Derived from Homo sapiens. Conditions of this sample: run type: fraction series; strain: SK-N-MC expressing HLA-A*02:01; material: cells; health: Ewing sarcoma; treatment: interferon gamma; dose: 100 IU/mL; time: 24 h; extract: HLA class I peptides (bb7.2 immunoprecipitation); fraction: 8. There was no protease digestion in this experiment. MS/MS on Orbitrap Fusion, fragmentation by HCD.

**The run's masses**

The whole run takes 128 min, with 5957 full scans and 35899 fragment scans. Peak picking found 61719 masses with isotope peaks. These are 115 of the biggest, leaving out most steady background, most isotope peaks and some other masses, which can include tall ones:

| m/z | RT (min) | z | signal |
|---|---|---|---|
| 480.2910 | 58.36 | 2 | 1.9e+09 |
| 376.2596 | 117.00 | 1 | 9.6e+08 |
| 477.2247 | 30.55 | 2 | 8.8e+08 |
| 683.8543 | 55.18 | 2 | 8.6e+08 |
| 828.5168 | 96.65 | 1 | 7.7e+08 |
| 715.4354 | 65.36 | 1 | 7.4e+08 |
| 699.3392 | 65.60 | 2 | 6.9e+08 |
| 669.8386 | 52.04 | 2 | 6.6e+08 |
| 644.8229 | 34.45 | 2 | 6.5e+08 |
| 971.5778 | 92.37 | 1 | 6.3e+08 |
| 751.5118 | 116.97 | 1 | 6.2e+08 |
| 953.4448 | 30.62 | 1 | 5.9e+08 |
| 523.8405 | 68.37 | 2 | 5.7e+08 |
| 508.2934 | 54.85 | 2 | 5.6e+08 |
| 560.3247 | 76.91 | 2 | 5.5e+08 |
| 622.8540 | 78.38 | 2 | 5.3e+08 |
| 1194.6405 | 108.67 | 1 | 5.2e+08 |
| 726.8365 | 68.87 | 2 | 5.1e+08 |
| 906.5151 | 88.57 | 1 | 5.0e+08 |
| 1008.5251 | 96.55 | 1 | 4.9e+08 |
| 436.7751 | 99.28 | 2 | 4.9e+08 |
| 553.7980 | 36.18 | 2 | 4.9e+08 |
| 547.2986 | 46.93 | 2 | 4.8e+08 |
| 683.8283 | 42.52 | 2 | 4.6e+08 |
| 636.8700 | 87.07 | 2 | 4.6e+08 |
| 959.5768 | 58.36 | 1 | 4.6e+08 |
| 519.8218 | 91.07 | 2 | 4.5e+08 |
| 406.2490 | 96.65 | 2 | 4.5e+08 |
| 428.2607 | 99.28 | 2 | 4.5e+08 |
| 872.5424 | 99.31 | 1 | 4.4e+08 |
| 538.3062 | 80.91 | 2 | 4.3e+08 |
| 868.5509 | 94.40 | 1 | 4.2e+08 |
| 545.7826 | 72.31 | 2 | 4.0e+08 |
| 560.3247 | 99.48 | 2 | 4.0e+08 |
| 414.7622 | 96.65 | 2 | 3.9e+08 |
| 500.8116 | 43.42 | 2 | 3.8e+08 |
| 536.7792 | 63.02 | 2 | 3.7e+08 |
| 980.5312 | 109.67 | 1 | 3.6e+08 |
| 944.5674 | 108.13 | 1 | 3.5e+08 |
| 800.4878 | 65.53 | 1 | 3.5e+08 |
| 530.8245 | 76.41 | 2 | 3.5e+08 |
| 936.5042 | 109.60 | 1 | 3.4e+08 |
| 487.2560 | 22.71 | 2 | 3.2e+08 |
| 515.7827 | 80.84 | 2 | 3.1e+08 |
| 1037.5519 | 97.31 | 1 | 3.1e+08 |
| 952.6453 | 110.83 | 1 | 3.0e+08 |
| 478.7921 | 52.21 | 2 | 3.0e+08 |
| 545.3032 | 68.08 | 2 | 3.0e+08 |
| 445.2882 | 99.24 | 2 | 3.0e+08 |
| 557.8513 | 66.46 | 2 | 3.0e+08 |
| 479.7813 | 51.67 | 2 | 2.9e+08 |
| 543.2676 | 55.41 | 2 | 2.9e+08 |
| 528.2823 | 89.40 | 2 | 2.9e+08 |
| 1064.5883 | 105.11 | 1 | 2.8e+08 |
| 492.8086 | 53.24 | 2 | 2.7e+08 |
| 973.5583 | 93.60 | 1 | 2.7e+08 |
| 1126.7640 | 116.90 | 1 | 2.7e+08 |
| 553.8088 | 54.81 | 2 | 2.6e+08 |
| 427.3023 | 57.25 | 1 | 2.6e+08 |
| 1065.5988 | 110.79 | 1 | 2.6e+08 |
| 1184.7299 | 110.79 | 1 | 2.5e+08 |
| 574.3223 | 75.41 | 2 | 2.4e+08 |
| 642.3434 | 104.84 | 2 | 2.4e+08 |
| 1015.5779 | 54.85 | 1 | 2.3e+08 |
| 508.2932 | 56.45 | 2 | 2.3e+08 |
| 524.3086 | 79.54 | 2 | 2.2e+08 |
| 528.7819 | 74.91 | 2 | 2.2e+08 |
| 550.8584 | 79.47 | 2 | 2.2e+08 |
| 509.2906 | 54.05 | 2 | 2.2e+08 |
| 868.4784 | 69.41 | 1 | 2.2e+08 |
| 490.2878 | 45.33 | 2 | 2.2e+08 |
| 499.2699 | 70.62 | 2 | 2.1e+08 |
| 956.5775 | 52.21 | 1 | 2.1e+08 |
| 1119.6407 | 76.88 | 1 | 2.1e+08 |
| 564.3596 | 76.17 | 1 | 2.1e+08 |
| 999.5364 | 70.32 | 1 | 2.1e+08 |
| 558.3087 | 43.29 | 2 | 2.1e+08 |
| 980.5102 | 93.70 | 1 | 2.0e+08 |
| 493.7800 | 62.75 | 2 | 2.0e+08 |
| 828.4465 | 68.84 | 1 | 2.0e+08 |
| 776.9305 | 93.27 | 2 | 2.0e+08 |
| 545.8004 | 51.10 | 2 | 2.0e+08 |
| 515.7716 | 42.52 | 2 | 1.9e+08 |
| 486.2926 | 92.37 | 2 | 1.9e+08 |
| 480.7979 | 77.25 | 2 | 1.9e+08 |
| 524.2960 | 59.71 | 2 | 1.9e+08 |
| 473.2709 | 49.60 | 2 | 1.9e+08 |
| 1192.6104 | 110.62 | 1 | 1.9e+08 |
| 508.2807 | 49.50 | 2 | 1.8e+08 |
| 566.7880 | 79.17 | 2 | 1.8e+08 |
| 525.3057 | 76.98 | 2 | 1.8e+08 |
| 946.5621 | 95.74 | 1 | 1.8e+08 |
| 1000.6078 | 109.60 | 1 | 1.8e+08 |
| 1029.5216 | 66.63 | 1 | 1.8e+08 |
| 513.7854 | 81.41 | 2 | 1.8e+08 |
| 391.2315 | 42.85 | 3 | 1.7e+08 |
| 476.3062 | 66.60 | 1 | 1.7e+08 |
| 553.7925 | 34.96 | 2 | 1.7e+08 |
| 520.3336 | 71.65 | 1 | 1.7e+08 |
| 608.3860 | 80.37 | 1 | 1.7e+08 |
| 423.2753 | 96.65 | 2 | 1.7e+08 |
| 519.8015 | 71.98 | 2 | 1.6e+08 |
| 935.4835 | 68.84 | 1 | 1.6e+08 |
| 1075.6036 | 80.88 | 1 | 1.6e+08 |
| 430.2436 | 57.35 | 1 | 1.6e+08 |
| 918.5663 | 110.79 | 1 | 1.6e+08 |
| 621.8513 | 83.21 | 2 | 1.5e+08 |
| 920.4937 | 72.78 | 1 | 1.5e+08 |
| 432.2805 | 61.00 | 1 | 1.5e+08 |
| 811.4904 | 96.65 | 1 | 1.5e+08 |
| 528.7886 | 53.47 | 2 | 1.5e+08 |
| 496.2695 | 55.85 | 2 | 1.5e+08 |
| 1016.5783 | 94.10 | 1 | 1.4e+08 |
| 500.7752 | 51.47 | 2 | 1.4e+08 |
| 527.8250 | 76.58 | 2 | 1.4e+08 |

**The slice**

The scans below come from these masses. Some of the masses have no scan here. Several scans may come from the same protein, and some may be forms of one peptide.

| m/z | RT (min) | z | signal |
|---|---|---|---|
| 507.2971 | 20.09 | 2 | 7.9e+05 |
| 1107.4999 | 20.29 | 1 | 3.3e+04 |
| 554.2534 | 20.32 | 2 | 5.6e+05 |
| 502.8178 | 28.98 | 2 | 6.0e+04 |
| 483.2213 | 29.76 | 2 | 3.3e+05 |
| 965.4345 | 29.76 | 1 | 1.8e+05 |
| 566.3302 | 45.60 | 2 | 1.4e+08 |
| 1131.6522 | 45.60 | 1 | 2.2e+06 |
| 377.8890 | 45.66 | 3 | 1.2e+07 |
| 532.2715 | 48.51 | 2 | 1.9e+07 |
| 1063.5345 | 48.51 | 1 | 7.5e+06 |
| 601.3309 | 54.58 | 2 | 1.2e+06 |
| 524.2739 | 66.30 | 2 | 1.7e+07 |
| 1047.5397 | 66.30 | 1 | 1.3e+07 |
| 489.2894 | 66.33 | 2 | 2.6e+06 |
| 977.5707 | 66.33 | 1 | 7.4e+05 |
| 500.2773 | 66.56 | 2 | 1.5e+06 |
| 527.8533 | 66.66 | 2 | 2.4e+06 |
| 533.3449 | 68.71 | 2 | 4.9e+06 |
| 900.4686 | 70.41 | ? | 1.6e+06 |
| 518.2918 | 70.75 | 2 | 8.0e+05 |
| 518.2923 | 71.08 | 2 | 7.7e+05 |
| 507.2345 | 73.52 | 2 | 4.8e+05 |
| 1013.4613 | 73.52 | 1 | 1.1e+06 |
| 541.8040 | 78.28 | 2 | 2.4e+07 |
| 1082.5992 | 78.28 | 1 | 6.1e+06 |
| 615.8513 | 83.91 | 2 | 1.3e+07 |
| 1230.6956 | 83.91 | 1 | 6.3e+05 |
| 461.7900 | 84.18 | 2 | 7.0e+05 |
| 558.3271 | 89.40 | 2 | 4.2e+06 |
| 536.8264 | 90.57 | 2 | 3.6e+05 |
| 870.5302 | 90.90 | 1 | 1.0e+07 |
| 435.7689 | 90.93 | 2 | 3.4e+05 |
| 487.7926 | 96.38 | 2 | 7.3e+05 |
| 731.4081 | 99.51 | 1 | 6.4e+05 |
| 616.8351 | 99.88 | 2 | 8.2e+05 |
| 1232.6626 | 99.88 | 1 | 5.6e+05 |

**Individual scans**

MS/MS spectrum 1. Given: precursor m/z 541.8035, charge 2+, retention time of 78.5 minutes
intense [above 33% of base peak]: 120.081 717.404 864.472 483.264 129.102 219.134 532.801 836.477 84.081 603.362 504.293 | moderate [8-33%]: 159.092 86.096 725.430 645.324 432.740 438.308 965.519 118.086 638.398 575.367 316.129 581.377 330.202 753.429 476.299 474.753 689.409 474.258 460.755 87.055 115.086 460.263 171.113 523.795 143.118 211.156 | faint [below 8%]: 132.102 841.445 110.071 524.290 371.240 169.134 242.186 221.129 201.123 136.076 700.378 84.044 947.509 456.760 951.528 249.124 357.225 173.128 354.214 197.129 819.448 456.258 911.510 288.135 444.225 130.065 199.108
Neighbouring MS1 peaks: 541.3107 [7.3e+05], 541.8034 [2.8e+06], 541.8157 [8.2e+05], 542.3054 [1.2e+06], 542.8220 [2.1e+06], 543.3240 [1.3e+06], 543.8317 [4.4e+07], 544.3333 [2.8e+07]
Identified fragments: 87.055 is imm(N), 118.086 is y1, 120.081 is imm(F), 201.123 is y2-H2O, 219.134 is y2, 221.129 is int. TF-CO, 249.124 is int. TF, 357.225 is b3, 432.740 is b7^2, 474.258 is b8-H2O^2, 474.753 is b8-NH3^2, 476.299 is a4, 483.264 is b8^2, 504.293 is b4, 532.801 is precursor-H2O^2, 575.367 is a5, 603.362 is b5, 689.409 is a6, 700.378 is b6-NH3, 717.404 is b6, 836.477 is a7, 864.472 is b7, 947.509 is b8-H2O, 965.519 is b8
Sequence: RVTFVNFTV (99%)
Looks chimeric with: GLWSGPLPRV (2+, m/z 541.31): 171.113 is b2, 371.240 is y3, 444.225 is b4, 581.377 is y5, 638.398 is y6, 725.430 is y7, 911.510 is y8

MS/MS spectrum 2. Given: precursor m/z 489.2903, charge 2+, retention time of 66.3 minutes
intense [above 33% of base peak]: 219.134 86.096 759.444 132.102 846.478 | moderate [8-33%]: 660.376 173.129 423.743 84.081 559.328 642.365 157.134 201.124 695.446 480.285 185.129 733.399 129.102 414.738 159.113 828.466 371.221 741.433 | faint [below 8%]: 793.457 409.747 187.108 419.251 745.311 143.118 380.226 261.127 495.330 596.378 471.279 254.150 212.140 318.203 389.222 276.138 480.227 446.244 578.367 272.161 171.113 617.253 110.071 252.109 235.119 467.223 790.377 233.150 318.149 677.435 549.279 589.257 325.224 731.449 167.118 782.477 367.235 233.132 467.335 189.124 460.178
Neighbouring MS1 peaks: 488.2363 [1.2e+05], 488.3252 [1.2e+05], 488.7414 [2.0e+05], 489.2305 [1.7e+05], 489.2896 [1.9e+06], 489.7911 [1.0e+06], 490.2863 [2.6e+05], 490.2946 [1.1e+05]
Identified fragments: 84.081 is imm(K-NH3), 86.096 is imm(L/I), 132.102 is y1, 143.118 is int. LG-CO, 159.113 is int. VS-CO, 171.113 is int. LG, 187.108 is int. VS, 201.124 is y2-H2O, 212.140 is b2-CH4SO, 219.134 is y2, 233.132 is int. M(+15.99)L-CO, 254.150 is int. GLT-H2O, 261.127 is int. M(+15.99)L, 272.161 is int. GLT, 276.138 is b2, 318.149 is int. M(+15.99)LG, 318.203 is y3, 325.224 is b3-CH4SO, 371.221 is b7-H2O^2, 380.226 is b7^2, 389.222 is b3, 414.738 is b8-H2O^2, 419.251 is y4, 423.743 is b8^2, 446.244 is b4, 480.285 is precursor-H2O^2, 495.330 is b5-CH4SO, 559.328 is b5, 596.378 is b6-CH4SO, 642.365 is b6-H2O, 660.376 is b6, 695.446 is b7-CH4SO, 731.449 is a7, 741.433 is b7-H2O, 759.444 is b7, 782.477 is b8-CH4SO, 828.466 is b8-H2O, 846.478 is b8
Sequence: KM(+15.99)LGLTVSL (99%)

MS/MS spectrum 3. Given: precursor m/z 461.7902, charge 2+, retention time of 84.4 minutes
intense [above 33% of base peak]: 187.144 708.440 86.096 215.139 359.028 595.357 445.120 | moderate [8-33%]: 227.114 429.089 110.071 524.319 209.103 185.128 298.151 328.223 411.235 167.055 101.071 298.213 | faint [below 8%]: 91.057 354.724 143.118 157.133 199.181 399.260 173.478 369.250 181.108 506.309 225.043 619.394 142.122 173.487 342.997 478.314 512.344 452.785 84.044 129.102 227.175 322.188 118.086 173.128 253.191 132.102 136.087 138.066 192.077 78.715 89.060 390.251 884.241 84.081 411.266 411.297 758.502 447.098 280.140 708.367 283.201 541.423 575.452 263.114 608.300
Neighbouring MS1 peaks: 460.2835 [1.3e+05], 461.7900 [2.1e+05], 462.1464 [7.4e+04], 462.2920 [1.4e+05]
Identified fragments: 86.096 is imm(L/I), 110.071 is imm(H), 157.133 is int. IA-CO, 185.128 is int. IA, 187.144 is a2, 199.181 is int. LI-CO, 209.103 is y2-H2O, 215.139 is b2, 227.114 is y2, 227.175 is int. LI, 280.140 is y3-H2O, 298.151 is y3, 298.213 is int. LIA, 322.188 is int. LAH, 328.223 is b3, 354.724 is y7^2, 369.250 is int. ALLA, 399.260 is b4, 411.235 is y4, 411.266 is y8^2, 411.297 is int. LIAL, 452.785 is precursor-H2O^2, 512.344 is b5, 524.319 is y5, 595.357 is y6, 708.440 is y7
Sequence: TLIALLAHA (99%)

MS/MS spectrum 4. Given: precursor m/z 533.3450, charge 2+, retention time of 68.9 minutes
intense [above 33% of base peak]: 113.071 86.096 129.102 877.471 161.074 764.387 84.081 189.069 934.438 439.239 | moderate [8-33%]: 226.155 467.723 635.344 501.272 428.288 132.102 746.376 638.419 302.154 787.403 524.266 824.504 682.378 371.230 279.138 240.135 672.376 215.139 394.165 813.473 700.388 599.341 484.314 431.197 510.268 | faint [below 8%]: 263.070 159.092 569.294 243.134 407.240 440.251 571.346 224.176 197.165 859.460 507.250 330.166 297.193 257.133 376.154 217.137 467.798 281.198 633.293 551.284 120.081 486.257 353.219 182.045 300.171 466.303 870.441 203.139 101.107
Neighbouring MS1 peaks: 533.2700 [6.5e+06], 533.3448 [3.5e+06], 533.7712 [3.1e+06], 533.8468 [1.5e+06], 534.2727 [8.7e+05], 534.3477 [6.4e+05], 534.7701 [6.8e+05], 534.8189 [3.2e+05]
Identified fragments: 84.081 is imm(K-NH3), 86.096 is imm(L/I), 101.107 is a1, 132.102 is y1, 159.092 is imm(W), 203.139 is y2, 224.176 is b2-H2O, 428.288 is y4, 467.798 is b8^2, 638.419 is y6, 824.504 is y7
Sequence: KLWPLPKAL (99%)
Looks chimeric with: GMLEKIDM(+15.99)I (2+, m/z 533.27): 189.069 is b2, 279.138 is y2, 302.154 is b3, 394.165 is y3, 431.197 is b4, 507.250 is y4, 635.344 is y5, 672.376 is b6, 764.387 is y6, 787.403 is b7, 877.471 is y7, 934.438 is b8

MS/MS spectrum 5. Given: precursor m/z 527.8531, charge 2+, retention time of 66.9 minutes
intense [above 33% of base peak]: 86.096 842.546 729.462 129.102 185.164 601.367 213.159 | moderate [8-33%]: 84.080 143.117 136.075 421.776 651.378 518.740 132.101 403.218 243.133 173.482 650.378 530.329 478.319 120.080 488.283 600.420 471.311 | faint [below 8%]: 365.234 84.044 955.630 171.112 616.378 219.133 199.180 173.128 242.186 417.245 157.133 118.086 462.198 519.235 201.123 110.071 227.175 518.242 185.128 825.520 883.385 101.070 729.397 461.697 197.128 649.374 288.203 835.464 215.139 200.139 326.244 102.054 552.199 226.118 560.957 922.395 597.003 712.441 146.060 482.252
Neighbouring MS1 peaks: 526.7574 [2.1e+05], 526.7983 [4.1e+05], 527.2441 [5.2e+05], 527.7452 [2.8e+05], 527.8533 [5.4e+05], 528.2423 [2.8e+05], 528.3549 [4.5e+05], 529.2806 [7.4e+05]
Identified fragments: 84.044 is imm(E-H2O), 84.080 is imm(K-NH3), 86.096 is imm(L/I), 102.054 is imm(E), 132.101 is y1, 157.133 is int. AL-CO, 185.128 is int. AL, 185.164 is a2, 199.180 is int. LL-CO, 200.139 is int. KA, 213.159 is b2, 215.139 is int. LE-CO, 227.175 is int. LL, 242.186 is int. LK, 243.133 is int. LE, 288.203 is y2, 326.244 is b3, 365.234 is y6^2, 417.245 is y3, 421.776 is y7^2, 478.319 is y8^2, 530.329 is y4, 601.367 is y5, 712.441 is y6-NH3, 729.462 is y6, 825.520 is y7-NH3, 842.546 is y7, 955.630 is y8
Sequence: VLLKALERL (99%)

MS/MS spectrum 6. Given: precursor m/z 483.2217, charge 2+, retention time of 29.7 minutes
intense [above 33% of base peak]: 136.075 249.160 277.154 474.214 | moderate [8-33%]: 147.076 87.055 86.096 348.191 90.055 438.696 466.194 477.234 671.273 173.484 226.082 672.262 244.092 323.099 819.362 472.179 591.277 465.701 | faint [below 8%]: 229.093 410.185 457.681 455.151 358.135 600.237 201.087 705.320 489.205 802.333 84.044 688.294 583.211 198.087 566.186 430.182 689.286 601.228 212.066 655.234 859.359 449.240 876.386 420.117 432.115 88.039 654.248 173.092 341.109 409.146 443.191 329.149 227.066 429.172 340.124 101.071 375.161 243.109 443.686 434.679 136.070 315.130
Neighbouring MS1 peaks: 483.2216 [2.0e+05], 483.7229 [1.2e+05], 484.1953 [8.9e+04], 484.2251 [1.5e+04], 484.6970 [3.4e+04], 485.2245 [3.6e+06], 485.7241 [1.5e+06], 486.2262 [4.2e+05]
Identified fragments: 84.044 is imm(E-H2O), 86.096 is imm(L/I), 87.055 is imm(N), 90.055 is y1, 136.075 is imm(Y), 147.076 is y2, 173.092 is int. AE-CO, 201.087 is int. AE, 229.093 is int. NN, 243.109 is y3-H2O, 244.092 is y3-NH3, 249.160 is a2, 277.154 is b2, 315.130 is int. AEN, 348.191 is b3, 358.135 is y4-NH3, 375.161 is y4, 429.172 is int. AENN, 449.240 is a4, 472.179 is y5-NH3, 474.214 is precursor-H2O^2, 477.234 is b4, 489.205 is y5, 591.277 is b5, 600.237 is y6-H2O, 671.273 is y7-H2O, 672.262 is y7-NH3, 688.294 is b6-NH3, 689.286 is y7, 705.320 is b6, 802.333 is b7-NH3, 819.362 is b7, 859.359 is b8-NH3, 876.386 is b8
Sequence: YLAENNNGA (99%)

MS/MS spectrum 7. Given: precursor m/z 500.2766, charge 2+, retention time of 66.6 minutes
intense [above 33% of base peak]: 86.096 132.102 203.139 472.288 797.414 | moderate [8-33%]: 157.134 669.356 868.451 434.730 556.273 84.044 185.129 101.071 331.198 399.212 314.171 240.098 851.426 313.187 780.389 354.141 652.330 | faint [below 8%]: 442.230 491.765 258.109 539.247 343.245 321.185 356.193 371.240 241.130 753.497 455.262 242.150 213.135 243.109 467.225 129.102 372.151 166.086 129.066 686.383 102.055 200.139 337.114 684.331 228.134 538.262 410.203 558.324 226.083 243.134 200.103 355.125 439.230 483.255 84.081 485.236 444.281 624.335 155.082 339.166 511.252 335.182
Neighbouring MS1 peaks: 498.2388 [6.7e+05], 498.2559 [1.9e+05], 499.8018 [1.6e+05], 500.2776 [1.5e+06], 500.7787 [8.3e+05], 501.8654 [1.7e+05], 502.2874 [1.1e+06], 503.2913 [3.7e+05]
Identified fragments: 84.044 is imm(E-H2O), 86.096 is imm(L/I), 101.071 is a1, 102.055 is imm(E), 132.102 is y1, 185.129 is y2-H2O, 200.103 is int. QA, 203.139 is y2, 226.083 is b2-NH3, 242.150 is int. LQ, 243.109 is b2, 313.187 is y3-H2O, 314.171 is y3-NH3, 331.198 is y3, 354.141 is b3-H2O, 355.125 is b3-NH3, 372.151 is b3, 444.281 is y4, 491.765 is precursor-NH3^2, 538.262 is b5-H2O, 539.247 is b5-NH3, 556.273 is b5, 652.330 is b6-NH3, 669.356 is b6, 780.389 is b7-NH3, 797.414 is b7, 851.426 is b8-NH3, 868.451 is b8
Sequence: QNEALLQAI (45%) / ALEQNIQAL (25%) / NQEALLQAL (15%)

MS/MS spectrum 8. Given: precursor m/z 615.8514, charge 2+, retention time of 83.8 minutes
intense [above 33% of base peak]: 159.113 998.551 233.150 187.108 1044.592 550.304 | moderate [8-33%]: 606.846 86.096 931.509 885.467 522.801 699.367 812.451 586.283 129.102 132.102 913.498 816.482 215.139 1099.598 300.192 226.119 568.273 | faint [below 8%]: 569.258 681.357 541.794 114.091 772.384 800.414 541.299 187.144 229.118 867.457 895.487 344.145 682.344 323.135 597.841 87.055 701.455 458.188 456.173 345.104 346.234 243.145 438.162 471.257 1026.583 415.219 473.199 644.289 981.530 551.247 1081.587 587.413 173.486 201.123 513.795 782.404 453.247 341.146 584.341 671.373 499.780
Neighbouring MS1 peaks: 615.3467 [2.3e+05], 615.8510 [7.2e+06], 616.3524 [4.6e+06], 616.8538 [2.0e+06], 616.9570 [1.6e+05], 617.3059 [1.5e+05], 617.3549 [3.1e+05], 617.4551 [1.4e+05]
Identified fragments: 86.096 is imm(L/I), 87.055 is imm(N), 114.091 is y1-H2O, 132.102 is y1, 159.113 is a2, 187.108 is b2, 201.123 is int. LD-CO, 215.139 is y2-H2O, 229.118 is int. LD, 233.150 is y2, 243.145 is int. NK, 300.192 is b3, 344.145 is int. LDD, 345.104 is int. DDN, 346.234 is y3, 415.219 is b4, 458.188 is int. LDDN, 471.257 is int. DNKL, 473.199 is int. DDNK, 499.780 is b9^2, 513.795 is y9-H2O^2, 522.801 is y9^2, 541.299 is b10-H2O^2, 541.794 is b10-NH3^2, 550.304 is b10^2, 587.413 is y5, 606.846 is precursor-H2O^2, 644.289 is b6, 701.455 is y6, 772.384 is b7, 816.482 is y7, 867.457 is b8-H2O, 885.467 is b8, 913.498 is y8-H2O, 931.509 is y8, 981.530 is b9-NH3, 998.551 is b9, 1026.583 is y9-H2O, 1044.592 is y9, 1081.587 is b10-H2O, 1099.598 is b10
Sequence: SVLDDNKLLTL (99%)

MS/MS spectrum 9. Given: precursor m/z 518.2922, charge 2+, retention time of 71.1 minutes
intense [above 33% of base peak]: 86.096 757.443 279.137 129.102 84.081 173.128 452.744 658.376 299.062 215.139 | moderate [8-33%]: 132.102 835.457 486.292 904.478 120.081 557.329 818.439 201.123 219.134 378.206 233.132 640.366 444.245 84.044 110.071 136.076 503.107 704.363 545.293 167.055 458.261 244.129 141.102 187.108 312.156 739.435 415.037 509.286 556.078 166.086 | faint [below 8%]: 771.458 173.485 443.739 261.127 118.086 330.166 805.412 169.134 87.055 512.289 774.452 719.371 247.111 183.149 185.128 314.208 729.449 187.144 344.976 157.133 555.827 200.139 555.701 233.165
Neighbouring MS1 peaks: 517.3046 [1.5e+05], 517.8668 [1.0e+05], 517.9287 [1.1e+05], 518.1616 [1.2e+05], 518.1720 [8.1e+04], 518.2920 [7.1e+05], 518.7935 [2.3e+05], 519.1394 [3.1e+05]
Identified fragments: 84.081 is imm(K-NH3), 86.096 is imm(L/I), 132.102 is y1, 173.128 is a2, 201.123 is b2, 215.139 is y2-CH4SO, 244.129 is int. KD, 247.111 is int. VM(+15.99), 261.127 is y2-H2O, 279.137 is y2, 312.156 is int. DTL-H2O, 314.208 is y3-CH4SO, 330.166 is int. DTL, 378.206 is y3, 443.739 is b8-H2O^2, 444.245 is b4, 452.744 is b8^2, 458.261 is int. LKDT, 486.292 is precursor-CH4SO^2, 509.286 is precursor-H2O^2, 545.293 is b5, 640.366 is b6-H2O, 658.376 is b6, 729.449 is a7, 739.435 is b7-H2O, 757.443 is b7, 771.458 is y7-CH4SO, 818.439 is y7-NH3, 835.457 is y7, 904.478 is b8
Sequence: SLKDTLVM(+15.99)L (99%)

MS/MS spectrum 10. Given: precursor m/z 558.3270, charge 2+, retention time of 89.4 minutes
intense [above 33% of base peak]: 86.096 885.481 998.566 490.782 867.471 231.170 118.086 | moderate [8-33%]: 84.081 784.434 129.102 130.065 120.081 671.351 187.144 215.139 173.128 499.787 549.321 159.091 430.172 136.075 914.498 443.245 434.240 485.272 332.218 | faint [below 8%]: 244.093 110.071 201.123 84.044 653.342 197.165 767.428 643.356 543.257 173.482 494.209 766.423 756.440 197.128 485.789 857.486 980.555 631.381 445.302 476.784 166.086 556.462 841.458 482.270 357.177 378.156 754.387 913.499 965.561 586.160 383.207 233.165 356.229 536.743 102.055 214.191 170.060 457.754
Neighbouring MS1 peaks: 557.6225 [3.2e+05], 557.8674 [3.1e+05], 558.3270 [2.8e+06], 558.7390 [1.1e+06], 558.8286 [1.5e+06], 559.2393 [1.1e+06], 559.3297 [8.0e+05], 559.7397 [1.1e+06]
Identified fragments: 84.044 is imm(E-H2O), 84.081 is imm(K-NH3), 86.096 is imm(L/I), 102.055 is imm(E), 118.086 is y1, 159.091 is imm(W), 187.144 is int. LT-CO, 197.128 is int. LT-H2O, 214.191 is a2, 215.139 is int. LT, 231.170 is y2, 244.093 is int. NE, 332.218 is y3, 356.229 is b3, 357.177 is int. INE, 430.172 is int. NEW, 434.240 is b7-H2O^2, 443.245 is b7^2, 445.302 is y4, 485.272 is b4, 490.782 is b8-H2O^2, 499.787 is b8^2, 543.257 is int. INEW, 549.321 is precursor-H2O^2, 631.381 is y5, 643.356 is a5, 653.342 is b5-H2O, 671.351 is b5, 756.440 is a6, 766.423 is b6-H2O, 784.434 is b6, 857.486 is a7, 867.471 is b7-H2O, 885.481 is b7, 980.555 is b8-H2O, 998.566 is b8
Sequence: KINEWLTLV (99%)

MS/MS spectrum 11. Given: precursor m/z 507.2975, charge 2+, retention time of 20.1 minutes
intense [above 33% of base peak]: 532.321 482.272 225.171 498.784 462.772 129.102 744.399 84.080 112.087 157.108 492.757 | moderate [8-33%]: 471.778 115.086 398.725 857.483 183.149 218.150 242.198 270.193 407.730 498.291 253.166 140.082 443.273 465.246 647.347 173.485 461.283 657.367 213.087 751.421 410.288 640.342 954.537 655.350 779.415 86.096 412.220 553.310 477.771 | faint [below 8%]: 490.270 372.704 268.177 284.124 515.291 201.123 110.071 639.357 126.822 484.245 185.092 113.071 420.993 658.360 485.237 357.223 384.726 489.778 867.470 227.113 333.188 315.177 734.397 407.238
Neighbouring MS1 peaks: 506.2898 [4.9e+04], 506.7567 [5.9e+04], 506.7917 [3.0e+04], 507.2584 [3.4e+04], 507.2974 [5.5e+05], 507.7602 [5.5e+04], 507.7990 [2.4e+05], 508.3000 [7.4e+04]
Identified fragments: 84.080 is imm(K-NH3), 86.096 is imm(L/I), 112.087 is imm(R-NH3), 185.092 is int. PD-CO, 201.123 is y2-NH3, 213.087 is int. PD, 218.150 is y2, 242.198 is a2, 253.166 is b2-NH3, 270.193 is b2, 284.124 is int. PDA, 315.177 is int. ASR, 357.223 is y3-NH3, 372.704 is y7^2, 398.725 is b7^2, 443.273 is y4-H2O, 461.283 is y4, 462.772 is b8^2, 465.246 is b4-NH3, 482.272 is b4, 498.291 is precursor-H2O^2, 498.784 is precursor-NH3^2, 515.291 is y5-NH3, 532.321 is y5, 553.310 is b5, 640.342 is b6, 647.347 is y6, 655.350 is int. PDASRK, 744.399 is y7, 779.415 is b7-NH3, 857.483 is y8
Sequence: RLPDASRKA (99%)

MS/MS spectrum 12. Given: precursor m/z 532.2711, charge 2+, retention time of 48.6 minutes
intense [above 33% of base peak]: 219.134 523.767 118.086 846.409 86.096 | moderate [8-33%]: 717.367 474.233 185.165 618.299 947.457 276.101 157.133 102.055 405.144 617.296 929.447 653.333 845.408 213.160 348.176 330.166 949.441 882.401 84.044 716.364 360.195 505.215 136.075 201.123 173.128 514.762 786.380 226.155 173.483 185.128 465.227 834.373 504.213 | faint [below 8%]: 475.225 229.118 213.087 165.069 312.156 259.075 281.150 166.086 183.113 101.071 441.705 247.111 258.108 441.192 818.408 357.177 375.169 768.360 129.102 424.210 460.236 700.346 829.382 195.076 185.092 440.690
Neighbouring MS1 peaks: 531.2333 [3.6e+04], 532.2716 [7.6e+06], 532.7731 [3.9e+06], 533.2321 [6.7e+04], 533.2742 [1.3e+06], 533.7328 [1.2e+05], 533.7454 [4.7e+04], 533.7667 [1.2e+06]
Identified fragments: 84.044 is imm(E-H2O), 86.096 is imm(L/I), 101.071 is imm(Q), 102.055 is imm(E), 118.086 is y1, 185.165 is a2, 201.123 is y2-H2O, 213.160 is b2, 219.134 is y2, 229.118 is int. EV, 247.111 is int. VM(+15.99), 258.108 is int. QE, 276.101 is int. M(+15.99)Q, 330.166 is y3-H2O, 348.176 is y3, 357.177 is int. QEV, 360.195 is b3, 375.169 is int. VM(+15.99)Q, 405.144 is int. M(+15.99)QE, 504.213 is int. VM(+15.99)QE, 617.296 is b5, 716.364 is b6, 845.408 is b7
Sequence: IVM(+15.99)QEVETV (99%)

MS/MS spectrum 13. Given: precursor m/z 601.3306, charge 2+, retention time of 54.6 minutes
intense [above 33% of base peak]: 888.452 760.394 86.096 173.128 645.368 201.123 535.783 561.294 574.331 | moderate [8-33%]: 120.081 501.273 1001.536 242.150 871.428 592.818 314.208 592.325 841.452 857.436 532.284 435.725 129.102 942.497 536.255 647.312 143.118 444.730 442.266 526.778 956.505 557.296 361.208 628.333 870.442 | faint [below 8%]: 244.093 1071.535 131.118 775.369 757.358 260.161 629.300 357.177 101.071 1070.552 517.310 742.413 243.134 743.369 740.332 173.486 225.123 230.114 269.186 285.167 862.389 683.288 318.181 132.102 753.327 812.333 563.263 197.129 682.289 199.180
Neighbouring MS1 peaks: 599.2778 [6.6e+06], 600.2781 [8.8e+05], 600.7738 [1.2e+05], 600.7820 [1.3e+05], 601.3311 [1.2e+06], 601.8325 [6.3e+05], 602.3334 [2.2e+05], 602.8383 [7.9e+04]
Identified fragments: 86.096 is imm(L/I), 101.071 is imm(Q), 132.102 is y1, 173.128 is a2, 201.123 is b2, 230.114 is int. TQ, 242.150 is y2-H2O, 243.134 is y2-NH3, 244.093 is int. QD, 260.161 is y2, 285.167 is int. AGR, 314.208 is b3, 357.177 is int. IQD, 361.208 is y3, 435.725 is y8-H2O^2, 442.266 is b4, 444.730 is y8^2, 501.273 is y9^2, 517.310 is y4, 526.778 is b10-H2O^2, 535.783 is b10^2, 557.296 is b5, 574.331 is y5, 592.325 is precursor-H2O^2, 592.818 is precursor-NH3^2, 628.333 is b6, 645.368 is y6, 743.369 is y7-NH3, 760.394 is y7, 841.452 is b8, 870.442 is y8-H2O, 871.428 is y8-NH3, 888.452 is y8, 942.497 is b9, 1001.536 is y9, 1070.552 is b10
Sequence: SLIQDAGRTQI (99%)

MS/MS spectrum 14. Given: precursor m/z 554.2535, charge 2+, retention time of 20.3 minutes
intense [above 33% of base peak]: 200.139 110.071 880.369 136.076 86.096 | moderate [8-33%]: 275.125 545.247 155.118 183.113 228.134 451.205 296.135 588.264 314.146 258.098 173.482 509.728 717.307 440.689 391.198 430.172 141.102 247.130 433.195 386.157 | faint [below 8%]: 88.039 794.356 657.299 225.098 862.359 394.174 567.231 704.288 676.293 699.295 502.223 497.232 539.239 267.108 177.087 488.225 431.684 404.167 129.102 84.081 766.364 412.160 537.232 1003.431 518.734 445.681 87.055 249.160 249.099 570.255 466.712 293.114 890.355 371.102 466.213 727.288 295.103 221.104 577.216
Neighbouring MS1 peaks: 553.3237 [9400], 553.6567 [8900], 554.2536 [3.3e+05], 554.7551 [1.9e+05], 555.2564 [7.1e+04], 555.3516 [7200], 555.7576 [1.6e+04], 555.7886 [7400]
Identified fragments: 86.096 is imm(L/I), 87.055 is a1, 110.071 is imm(H), 136.076 is imm(Y), 177.087 is y2, 200.139 is a2, 225.098 is int. HS, 228.134 is b2, 247.130 is int. HH-CO, 249.099 is int. EH-H2O, 267.108 is int. EH, 275.125 is int. HH, 293.114 is int. YE, 296.135 is y3-H2O, 314.146 is y3, 386.157 is int. EHH-H2O, 391.198 is b3, 404.167 is int. EHH, 412.160 is int. YEH-H2O, 430.172 is int. YEH, 431.684 is y7-H2O^2, 433.195 is y4-H2O, 440.689 is y7^2, 451.205 is y4, 466.213 is b7^2, 466.712 is b7^2+i, 488.225 is y8-H2O^2, 497.232 is y8^2, 509.728 is b8^2, 545.247 is precursor-H2O^2, 567.231 is int. YEHH, 570.255 is y5-H2O, 588.264 is y5, 657.299 is b5, 699.295 is y6-H2O, 717.307 is y6, 766.364 is a6, 794.356 is b6, 862.359 is y7-H2O, 880.369 is y7
Sequence: NLYEHHHSA (99%)

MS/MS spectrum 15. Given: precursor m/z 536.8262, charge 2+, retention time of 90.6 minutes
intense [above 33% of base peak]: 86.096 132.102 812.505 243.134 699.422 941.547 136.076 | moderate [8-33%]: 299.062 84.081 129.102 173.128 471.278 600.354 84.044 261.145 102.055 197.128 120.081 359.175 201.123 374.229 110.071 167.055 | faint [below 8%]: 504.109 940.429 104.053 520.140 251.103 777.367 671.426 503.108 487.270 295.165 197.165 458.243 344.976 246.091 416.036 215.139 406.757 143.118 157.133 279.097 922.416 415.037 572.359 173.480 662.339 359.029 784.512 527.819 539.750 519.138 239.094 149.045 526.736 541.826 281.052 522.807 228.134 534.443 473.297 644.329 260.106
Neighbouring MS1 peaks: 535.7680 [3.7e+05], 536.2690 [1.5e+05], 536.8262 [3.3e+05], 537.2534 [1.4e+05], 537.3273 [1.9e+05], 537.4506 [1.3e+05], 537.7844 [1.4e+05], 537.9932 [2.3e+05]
Identified fragments: 84.044 is imm(E-H2O), 84.081 is imm(K-NH3), 86.096 is imm(L/I), 102.055 is imm(E), 104.053 is imm(M), 132.102 is y1, 228.134 is int. IN, 243.134 is y2-H2O, 246.091 is int. NM, 261.145 is y2, 359.175 is int. INM, 374.229 is y3, 406.757 is b7^2, 458.243 is int. NMLV, 471.278 is b8^2, 473.297 is y4, 487.270 is b4, 527.819 is precursor-H2O^2, 572.359 is a5, 600.354 is b5, 671.426 is a6, 699.422 is b6, 784.512 is a7, 812.505 is b7, 941.547 is b8
Sequence: KINMLVIEL (99%)

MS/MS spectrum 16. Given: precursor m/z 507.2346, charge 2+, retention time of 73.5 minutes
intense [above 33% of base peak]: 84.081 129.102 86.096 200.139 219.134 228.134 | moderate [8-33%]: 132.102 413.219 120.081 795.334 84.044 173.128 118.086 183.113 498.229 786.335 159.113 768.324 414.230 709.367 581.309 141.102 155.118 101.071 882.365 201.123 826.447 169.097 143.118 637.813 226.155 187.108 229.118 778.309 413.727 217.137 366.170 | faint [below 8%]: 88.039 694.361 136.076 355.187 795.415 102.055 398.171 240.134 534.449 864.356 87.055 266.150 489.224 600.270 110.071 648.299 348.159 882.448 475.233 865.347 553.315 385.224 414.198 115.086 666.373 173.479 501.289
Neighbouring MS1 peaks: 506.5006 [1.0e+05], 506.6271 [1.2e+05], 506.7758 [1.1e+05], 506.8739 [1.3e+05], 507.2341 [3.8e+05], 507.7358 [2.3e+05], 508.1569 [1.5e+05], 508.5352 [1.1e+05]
Identified fragments: 84.044 is imm(E-H2O), 86.096 is imm(L/I), 87.055 is a1, 102.055 is imm(E), 120.081 is imm(F), 132.102 is y1, 200.139 is a2, 201.123 is y2-H2O, 219.134 is y2, 228.134 is b2, 348.159 is y3-H2O, 366.170 is y3, 414.198 is b4, 475.233 is precursor-CH4SO^2, 498.229 is precursor-H2O^2, 600.270 is y5, 648.299 is b6, 768.324 is y7-H2O, 778.309 is b7-NH3, 786.335 is y7, 795.334 is b7, 864.356 is b8-H2O, 865.347 is b8-NH3, 882.365 is b8
Sequence: NLGESFM(+15.99)SI (99%)

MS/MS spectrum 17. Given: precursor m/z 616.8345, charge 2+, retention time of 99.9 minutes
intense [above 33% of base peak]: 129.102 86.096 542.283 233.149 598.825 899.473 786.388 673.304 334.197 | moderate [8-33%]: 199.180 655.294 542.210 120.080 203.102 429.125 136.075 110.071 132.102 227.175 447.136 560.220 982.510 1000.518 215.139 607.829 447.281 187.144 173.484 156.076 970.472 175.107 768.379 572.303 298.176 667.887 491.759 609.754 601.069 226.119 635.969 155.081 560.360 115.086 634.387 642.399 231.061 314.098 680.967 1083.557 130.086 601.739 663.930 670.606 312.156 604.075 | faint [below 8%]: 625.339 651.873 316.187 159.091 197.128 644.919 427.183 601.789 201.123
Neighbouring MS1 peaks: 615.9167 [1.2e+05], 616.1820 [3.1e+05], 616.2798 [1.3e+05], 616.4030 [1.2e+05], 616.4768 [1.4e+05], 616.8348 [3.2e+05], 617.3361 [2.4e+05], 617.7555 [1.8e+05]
Identified fragments: 86.096 is imm(L/I), 132.102 is y1, 175.107 is int. TT-CO, 199.180 is a2, 203.102 is int. TT, 215.139 is y2-H2O, 227.175 is b2, 231.061 is int. DD, 233.149 is y2, 316.187 is y3-H2O, 334.197 is y3, 447.136 is int. DDDT, 447.281 is y4, 560.360 is y5, 607.829 is precursor-H2O^2, 655.294 is b6-H2O, 673.304 is b6, 768.379 is b7-H2O, 786.388 is b7, 899.473 is b8, 982.510 is b9-H2O, 1000.518 is b9, 1083.557 is b10-H2O
Sequence: ILDDDTIITTL (99%)

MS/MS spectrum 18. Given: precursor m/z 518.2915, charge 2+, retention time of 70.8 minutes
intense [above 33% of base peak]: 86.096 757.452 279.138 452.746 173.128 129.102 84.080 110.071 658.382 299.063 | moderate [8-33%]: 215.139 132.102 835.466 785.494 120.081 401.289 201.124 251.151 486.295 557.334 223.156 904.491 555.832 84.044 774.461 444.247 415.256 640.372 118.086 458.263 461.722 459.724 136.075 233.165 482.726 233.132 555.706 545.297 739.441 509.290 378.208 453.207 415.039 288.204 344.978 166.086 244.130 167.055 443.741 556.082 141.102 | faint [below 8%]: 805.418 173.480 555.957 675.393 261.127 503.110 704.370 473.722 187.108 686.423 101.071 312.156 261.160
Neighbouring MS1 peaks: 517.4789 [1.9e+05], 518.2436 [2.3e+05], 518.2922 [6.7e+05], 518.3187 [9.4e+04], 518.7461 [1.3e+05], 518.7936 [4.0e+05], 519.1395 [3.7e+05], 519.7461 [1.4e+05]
Same precursor as scan 9 and at about the same time. Recurring here: that scan's b6, b7, b8, b8^2, y1, y2, y3 and y7.
Identified fragments: 84.080 is imm(K-NH3), 86.096 is imm(L/I), 132.102 is y1, 173.128 is a2, 201.124 is b2, 215.139 is y2-CH4SO, 244.130 is int. KD, 261.127 is y2-H2O, 279.138 is y2, 378.208 is y3, 443.741 is b8-H2O^2, 444.247 is b4, 452.746 is b8^2, 458.263 is int. LKDT, 486.295 is precursor-CH4SO^2, 509.290 is precursor-H2O^2, 545.297 is b5, 640.372 is b6-H2O, 658.382 is b6, 739.441 is b7-H2O, 757.452 is b7, 835.466 is y7, 904.491 is b8
Sequence: SLKDTLVM(+15.99)L (99%)

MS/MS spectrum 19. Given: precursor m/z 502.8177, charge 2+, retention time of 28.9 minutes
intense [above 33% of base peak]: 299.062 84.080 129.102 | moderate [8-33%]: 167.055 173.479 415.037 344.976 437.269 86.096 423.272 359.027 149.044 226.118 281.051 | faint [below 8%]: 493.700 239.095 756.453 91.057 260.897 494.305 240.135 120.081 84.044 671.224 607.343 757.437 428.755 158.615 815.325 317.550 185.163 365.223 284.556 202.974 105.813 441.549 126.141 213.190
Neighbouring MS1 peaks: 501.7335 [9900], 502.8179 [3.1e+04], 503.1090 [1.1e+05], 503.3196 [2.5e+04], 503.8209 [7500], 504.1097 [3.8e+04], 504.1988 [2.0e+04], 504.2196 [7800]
Identified fragments: -
Sequence: unidentified

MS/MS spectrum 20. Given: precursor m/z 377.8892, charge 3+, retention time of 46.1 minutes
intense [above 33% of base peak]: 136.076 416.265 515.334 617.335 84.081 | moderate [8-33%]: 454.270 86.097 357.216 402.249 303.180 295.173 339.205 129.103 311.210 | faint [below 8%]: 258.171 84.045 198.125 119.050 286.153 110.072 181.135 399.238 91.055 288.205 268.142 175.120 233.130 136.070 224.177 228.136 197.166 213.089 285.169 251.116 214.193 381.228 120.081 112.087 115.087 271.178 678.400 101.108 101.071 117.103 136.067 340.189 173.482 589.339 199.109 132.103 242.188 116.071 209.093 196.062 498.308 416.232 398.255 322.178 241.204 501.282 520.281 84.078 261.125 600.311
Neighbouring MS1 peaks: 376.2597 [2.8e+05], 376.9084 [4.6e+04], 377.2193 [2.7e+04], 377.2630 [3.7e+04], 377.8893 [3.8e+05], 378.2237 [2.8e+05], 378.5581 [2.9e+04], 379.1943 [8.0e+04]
Identified fragments: 84.045 is imm(Q-NH3), 84.081 is imm(K-NH3), 86.097 is imm(L/I), 101.071 is imm(Q), 101.108 is a1, 112.087 is imm(R-NH3), 132.103 is y1, 136.076 is imm(Y), 213.089 is int. DP, 214.193 is a2, 224.177 is b2-H2O, 228.136 is int. VQ, 233.130 is int. PY-CO, 242.188 is b2, 258.171 is y4^2, 261.125 is int. PY, 271.178 is y2-NH3, 285.169 is int. QR, 288.205 is y2, 339.205 is b3-H2O, 340.189 is b3-NH3, 357.216 is b3, 398.255 is y3-H2O, 399.238 is y3-NH3, 416.265 is y3, 454.270 is b4, 498.308 is y4-NH3, 515.334 is y4, 589.339 is a5, 600.311 is b5-NH3, 617.335 is b5, 678.400 is y5
Sequence: KLDPYVQRL (99%)

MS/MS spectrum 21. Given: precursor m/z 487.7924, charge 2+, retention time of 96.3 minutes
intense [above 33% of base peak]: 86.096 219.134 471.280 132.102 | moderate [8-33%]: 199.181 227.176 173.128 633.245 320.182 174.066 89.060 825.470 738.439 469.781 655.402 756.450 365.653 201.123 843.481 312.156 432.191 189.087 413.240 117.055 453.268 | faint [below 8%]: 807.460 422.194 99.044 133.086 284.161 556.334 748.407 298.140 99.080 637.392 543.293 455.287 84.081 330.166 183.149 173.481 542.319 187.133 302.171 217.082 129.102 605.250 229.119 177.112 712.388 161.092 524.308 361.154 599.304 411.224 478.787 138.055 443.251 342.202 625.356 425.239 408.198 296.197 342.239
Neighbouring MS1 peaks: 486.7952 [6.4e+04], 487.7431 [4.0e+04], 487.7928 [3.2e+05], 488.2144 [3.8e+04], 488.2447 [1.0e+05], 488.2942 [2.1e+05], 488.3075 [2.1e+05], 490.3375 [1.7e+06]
Identified fragments: 86.096 is imm(L/I), 132.102 is y1, 161.092 is int. TS-CO, 189.087 is int. TS, 199.181 is a2, 201.123 is y2-H2O, 217.082 is int. DT, 219.134 is y2, 227.176 is b2, 229.119 is int. LD, 302.171 is y3-H2O, 312.156 is int. LDT-H2O, 320.182 is y3, 330.166 is int. LDT, 342.202 is int. LLD, 443.251 is int. LLDT, 455.287 is b4, 478.787 is precursor-H2O^2, 556.334 is b5, 637.392 is b6-H2O, 655.402 is b6, 738.439 is b7-H2O, 748.407 is y7, 756.450 is b7, 825.470 is b8-H2O, 843.481 is b8
Sequence: LLLDTVTSI (99%)

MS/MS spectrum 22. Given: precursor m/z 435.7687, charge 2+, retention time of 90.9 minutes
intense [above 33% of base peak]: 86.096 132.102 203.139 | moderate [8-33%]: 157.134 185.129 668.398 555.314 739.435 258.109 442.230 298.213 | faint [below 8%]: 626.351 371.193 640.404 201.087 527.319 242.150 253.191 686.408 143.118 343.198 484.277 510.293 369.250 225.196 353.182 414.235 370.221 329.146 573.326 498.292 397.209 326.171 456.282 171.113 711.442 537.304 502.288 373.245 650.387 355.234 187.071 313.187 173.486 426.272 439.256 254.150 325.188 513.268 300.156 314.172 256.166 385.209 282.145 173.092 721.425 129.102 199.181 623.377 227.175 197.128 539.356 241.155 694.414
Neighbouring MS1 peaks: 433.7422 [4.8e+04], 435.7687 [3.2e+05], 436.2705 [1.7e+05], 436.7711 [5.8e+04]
Identified fragments: 86.096 is imm(L/I), 132.102 is y1, 143.118 is int. GI-CO, 157.134 is a2, 171.113 is int. GI, 173.092 is int. AE-CO, 185.129 is b2, 187.071 is int. EG, 199.181 is int. LI-CO, 201.087 is int. AE, 203.139 is y2, 227.175 is int. LI, 242.150 is int. GIA, 258.109 is int. AEG, 282.145 is int. EGI-H2O, 298.213 is b3, 300.156 is int. EGI, 314.172 is int. IAE, 355.234 is y4-H2O, 369.250 is b4, 371.193 is int. IAEG, 373.245 is y4, 484.277 is y5-H2O, 498.292 is b5, 502.288 is y5, 527.319 is a6, 537.304 is b6-H2O, 555.314 is b6, 573.326 is y6, 640.404 is a7, 650.387 is b7-H2O, 668.398 is b7, 686.408 is y7, 711.442 is a8, 721.425 is b8-H2O, 739.435 is b8
Sequence: ALIAEGIAL (99%)

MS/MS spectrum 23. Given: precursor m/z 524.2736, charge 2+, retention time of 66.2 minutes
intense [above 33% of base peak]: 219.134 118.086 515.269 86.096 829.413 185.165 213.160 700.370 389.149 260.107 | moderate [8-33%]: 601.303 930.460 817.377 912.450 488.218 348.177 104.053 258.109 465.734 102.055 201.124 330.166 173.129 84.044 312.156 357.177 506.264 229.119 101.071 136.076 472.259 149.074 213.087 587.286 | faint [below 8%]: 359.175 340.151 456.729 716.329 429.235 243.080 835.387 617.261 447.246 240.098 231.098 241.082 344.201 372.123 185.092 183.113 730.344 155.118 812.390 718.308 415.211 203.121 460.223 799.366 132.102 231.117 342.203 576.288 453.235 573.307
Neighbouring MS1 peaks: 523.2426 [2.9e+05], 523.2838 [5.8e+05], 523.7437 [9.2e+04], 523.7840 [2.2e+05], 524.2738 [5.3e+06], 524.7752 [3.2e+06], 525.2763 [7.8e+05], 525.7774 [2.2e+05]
Against scan 12, this peptide measures about 16.00 Da lighter. Shared peaks include scan 12's b2, y1, y2 and y3. Moved by the same mass: that scan's b3 to 344.201, b5 to 601.303, b6 to 700.370, b7 to 829.413.
Identified fragments: 84.044 is imm(E-H2O), 86.096 is imm(L/I), 101.071 is imm(Q), 102.055 is imm(E), 104.053 is imm(M), 118.086 is y1, 185.165 is a2, 201.124 is y2-H2O, 203.121 is int. VM-CO, 213.087 is int. ET-H2O, 213.160 is b2, 219.134 is y2, 229.119 is int. EV, 231.098 is int. ET, 231.117 is int. VM, 240.098 is int. QE-H2O, 258.109 is int. QE, 260.107 is int. MQ, 330.166 is y3-H2O, 344.201 is b3, 348.177 is y3, 357.177 is int. QEV, 359.175 is int. VMQ, 389.149 is int. MQE, 429.235 is y4-H2O, 447.246 is y4, 472.259 is b4, 488.218 is int. VMQE, 515.269 is precursor-H2O^2, 573.307 is a5, 576.288 is y5, 601.303 is b5, 700.370 is b6, 812.390 is b7-NH3, 817.377 is y7-H2O, 829.413 is b7, 835.387 is y7, 912.450 is b8-H2O, 930.460 is b8
Sequence: IVMQEVETV (99%)

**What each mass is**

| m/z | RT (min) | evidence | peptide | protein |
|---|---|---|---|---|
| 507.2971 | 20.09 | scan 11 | RLPDASRKA | MAP1A |
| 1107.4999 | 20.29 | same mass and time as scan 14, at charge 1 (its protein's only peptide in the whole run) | NLYEHHHSA | LSS (rests on one peptide) |
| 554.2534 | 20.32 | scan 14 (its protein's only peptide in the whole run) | NLYEHHHSA | LSS (rests on one peptide) |
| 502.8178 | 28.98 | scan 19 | unknown | - |
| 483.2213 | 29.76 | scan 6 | YLAENNNGA | SIN3A |
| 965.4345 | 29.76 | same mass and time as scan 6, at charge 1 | YLAENNNGA | SIN3A |
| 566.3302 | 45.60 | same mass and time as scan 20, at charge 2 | KLDPYVQRL | DYNC1H1 |
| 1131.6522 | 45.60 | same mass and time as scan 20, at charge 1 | KLDPYVQRL | DYNC1H1 |
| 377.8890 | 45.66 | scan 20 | KLDPYVQRL | DYNC1H1 |
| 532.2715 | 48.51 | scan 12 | IVM(+15.99)QEVETV | DYNC1H1 |
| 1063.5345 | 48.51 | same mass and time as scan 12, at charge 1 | IVM(+15.99)QEVETV | DYNC1H1 |
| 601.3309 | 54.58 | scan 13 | SLIQDAGRTQI | PTRH2 |
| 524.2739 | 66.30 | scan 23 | IVMQEVETV | DYNC1H1 |
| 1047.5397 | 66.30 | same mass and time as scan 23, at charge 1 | IVMQEVETV | DYNC1H1 |
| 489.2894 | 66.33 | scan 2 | KM(+15.99)LGLTVSL | PTRH2 |
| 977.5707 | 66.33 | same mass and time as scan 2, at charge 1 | KM(+15.99)LGLTVSL | PTRH2 |
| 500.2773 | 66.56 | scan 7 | QNEALLQAI (only a guess) | - |
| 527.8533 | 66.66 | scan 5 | VLLKALERL | DYNC1H1 |
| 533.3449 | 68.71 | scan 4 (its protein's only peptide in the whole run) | KLWPLPKAL | TBL3 (rests on one peptide) |
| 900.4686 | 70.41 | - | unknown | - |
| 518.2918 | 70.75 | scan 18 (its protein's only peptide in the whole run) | SLKDTLVM(+15.99)L | DYNC1LI1 (rests on one peptide) |
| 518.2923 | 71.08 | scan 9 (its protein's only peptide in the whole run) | SLKDTLVM(+15.99)L | DYNC1LI1 (rests on one peptide) |
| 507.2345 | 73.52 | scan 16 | NLGESFM(+15.99)SI | DYNC1H1 |
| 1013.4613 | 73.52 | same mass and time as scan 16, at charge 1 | NLGESFM(+15.99)SI | DYNC1H1 |
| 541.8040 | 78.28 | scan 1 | RVTFVNFTV | DYNC1H1 |
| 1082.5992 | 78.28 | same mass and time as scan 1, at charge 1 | RVTFVNFTV | DYNC1H1 |
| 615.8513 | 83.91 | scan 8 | SVLDDNKLLTL | DYNC1H1 |
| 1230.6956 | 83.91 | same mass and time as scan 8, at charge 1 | SVLDDNKLLTL | DYNC1H1 |
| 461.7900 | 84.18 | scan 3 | TLIALLAHA | PTRH2 |
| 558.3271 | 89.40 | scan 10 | KINEWLTLV | DYNC1H1 |
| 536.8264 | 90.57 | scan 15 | KINMLVIEL | DYNC1H1 |
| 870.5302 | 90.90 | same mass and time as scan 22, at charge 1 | ALIAEGIAL | DYNC1H1 |
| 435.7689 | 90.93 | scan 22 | ALIAEGIAL | DYNC1H1 |
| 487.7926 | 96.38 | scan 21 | LLLDTVTSI | MAP1A |
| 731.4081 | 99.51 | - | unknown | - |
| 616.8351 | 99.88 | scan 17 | ILDDDTIITTL | DYNC1H1 |
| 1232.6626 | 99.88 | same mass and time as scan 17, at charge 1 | ILDDDTIITTL | DYNC1H1 |

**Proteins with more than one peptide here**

- Scans 1, 5, 8, 10, 12, 15, 16, 17, 20, 22 and 23: 10 peptides of Cytoplasmic dynein 1 heavy chain 1 (DYNC1H1, Q14204). These scans cover residues 814-822, 828-836, 1395-1403, 1697-1705, 2236-2244, 2317-2327, 3695-3703, 3760-3770, 3789-3797 and 4012-4020 of its 4646 residues.
- Scans 2, 3 and 13: 3 peptides of Peptidyl-tRNA hydrolase 2, mitochondrial (PTRH2, Q9Y3E5). These scans cover residues 125-151 of its 179 residues.
- Scans 11 and 21: 2 peptides of Microtubule-associated protein 1A (MAP1A, P78559). These scans cover residues 144-152 and 867-875 of its 2803 residues.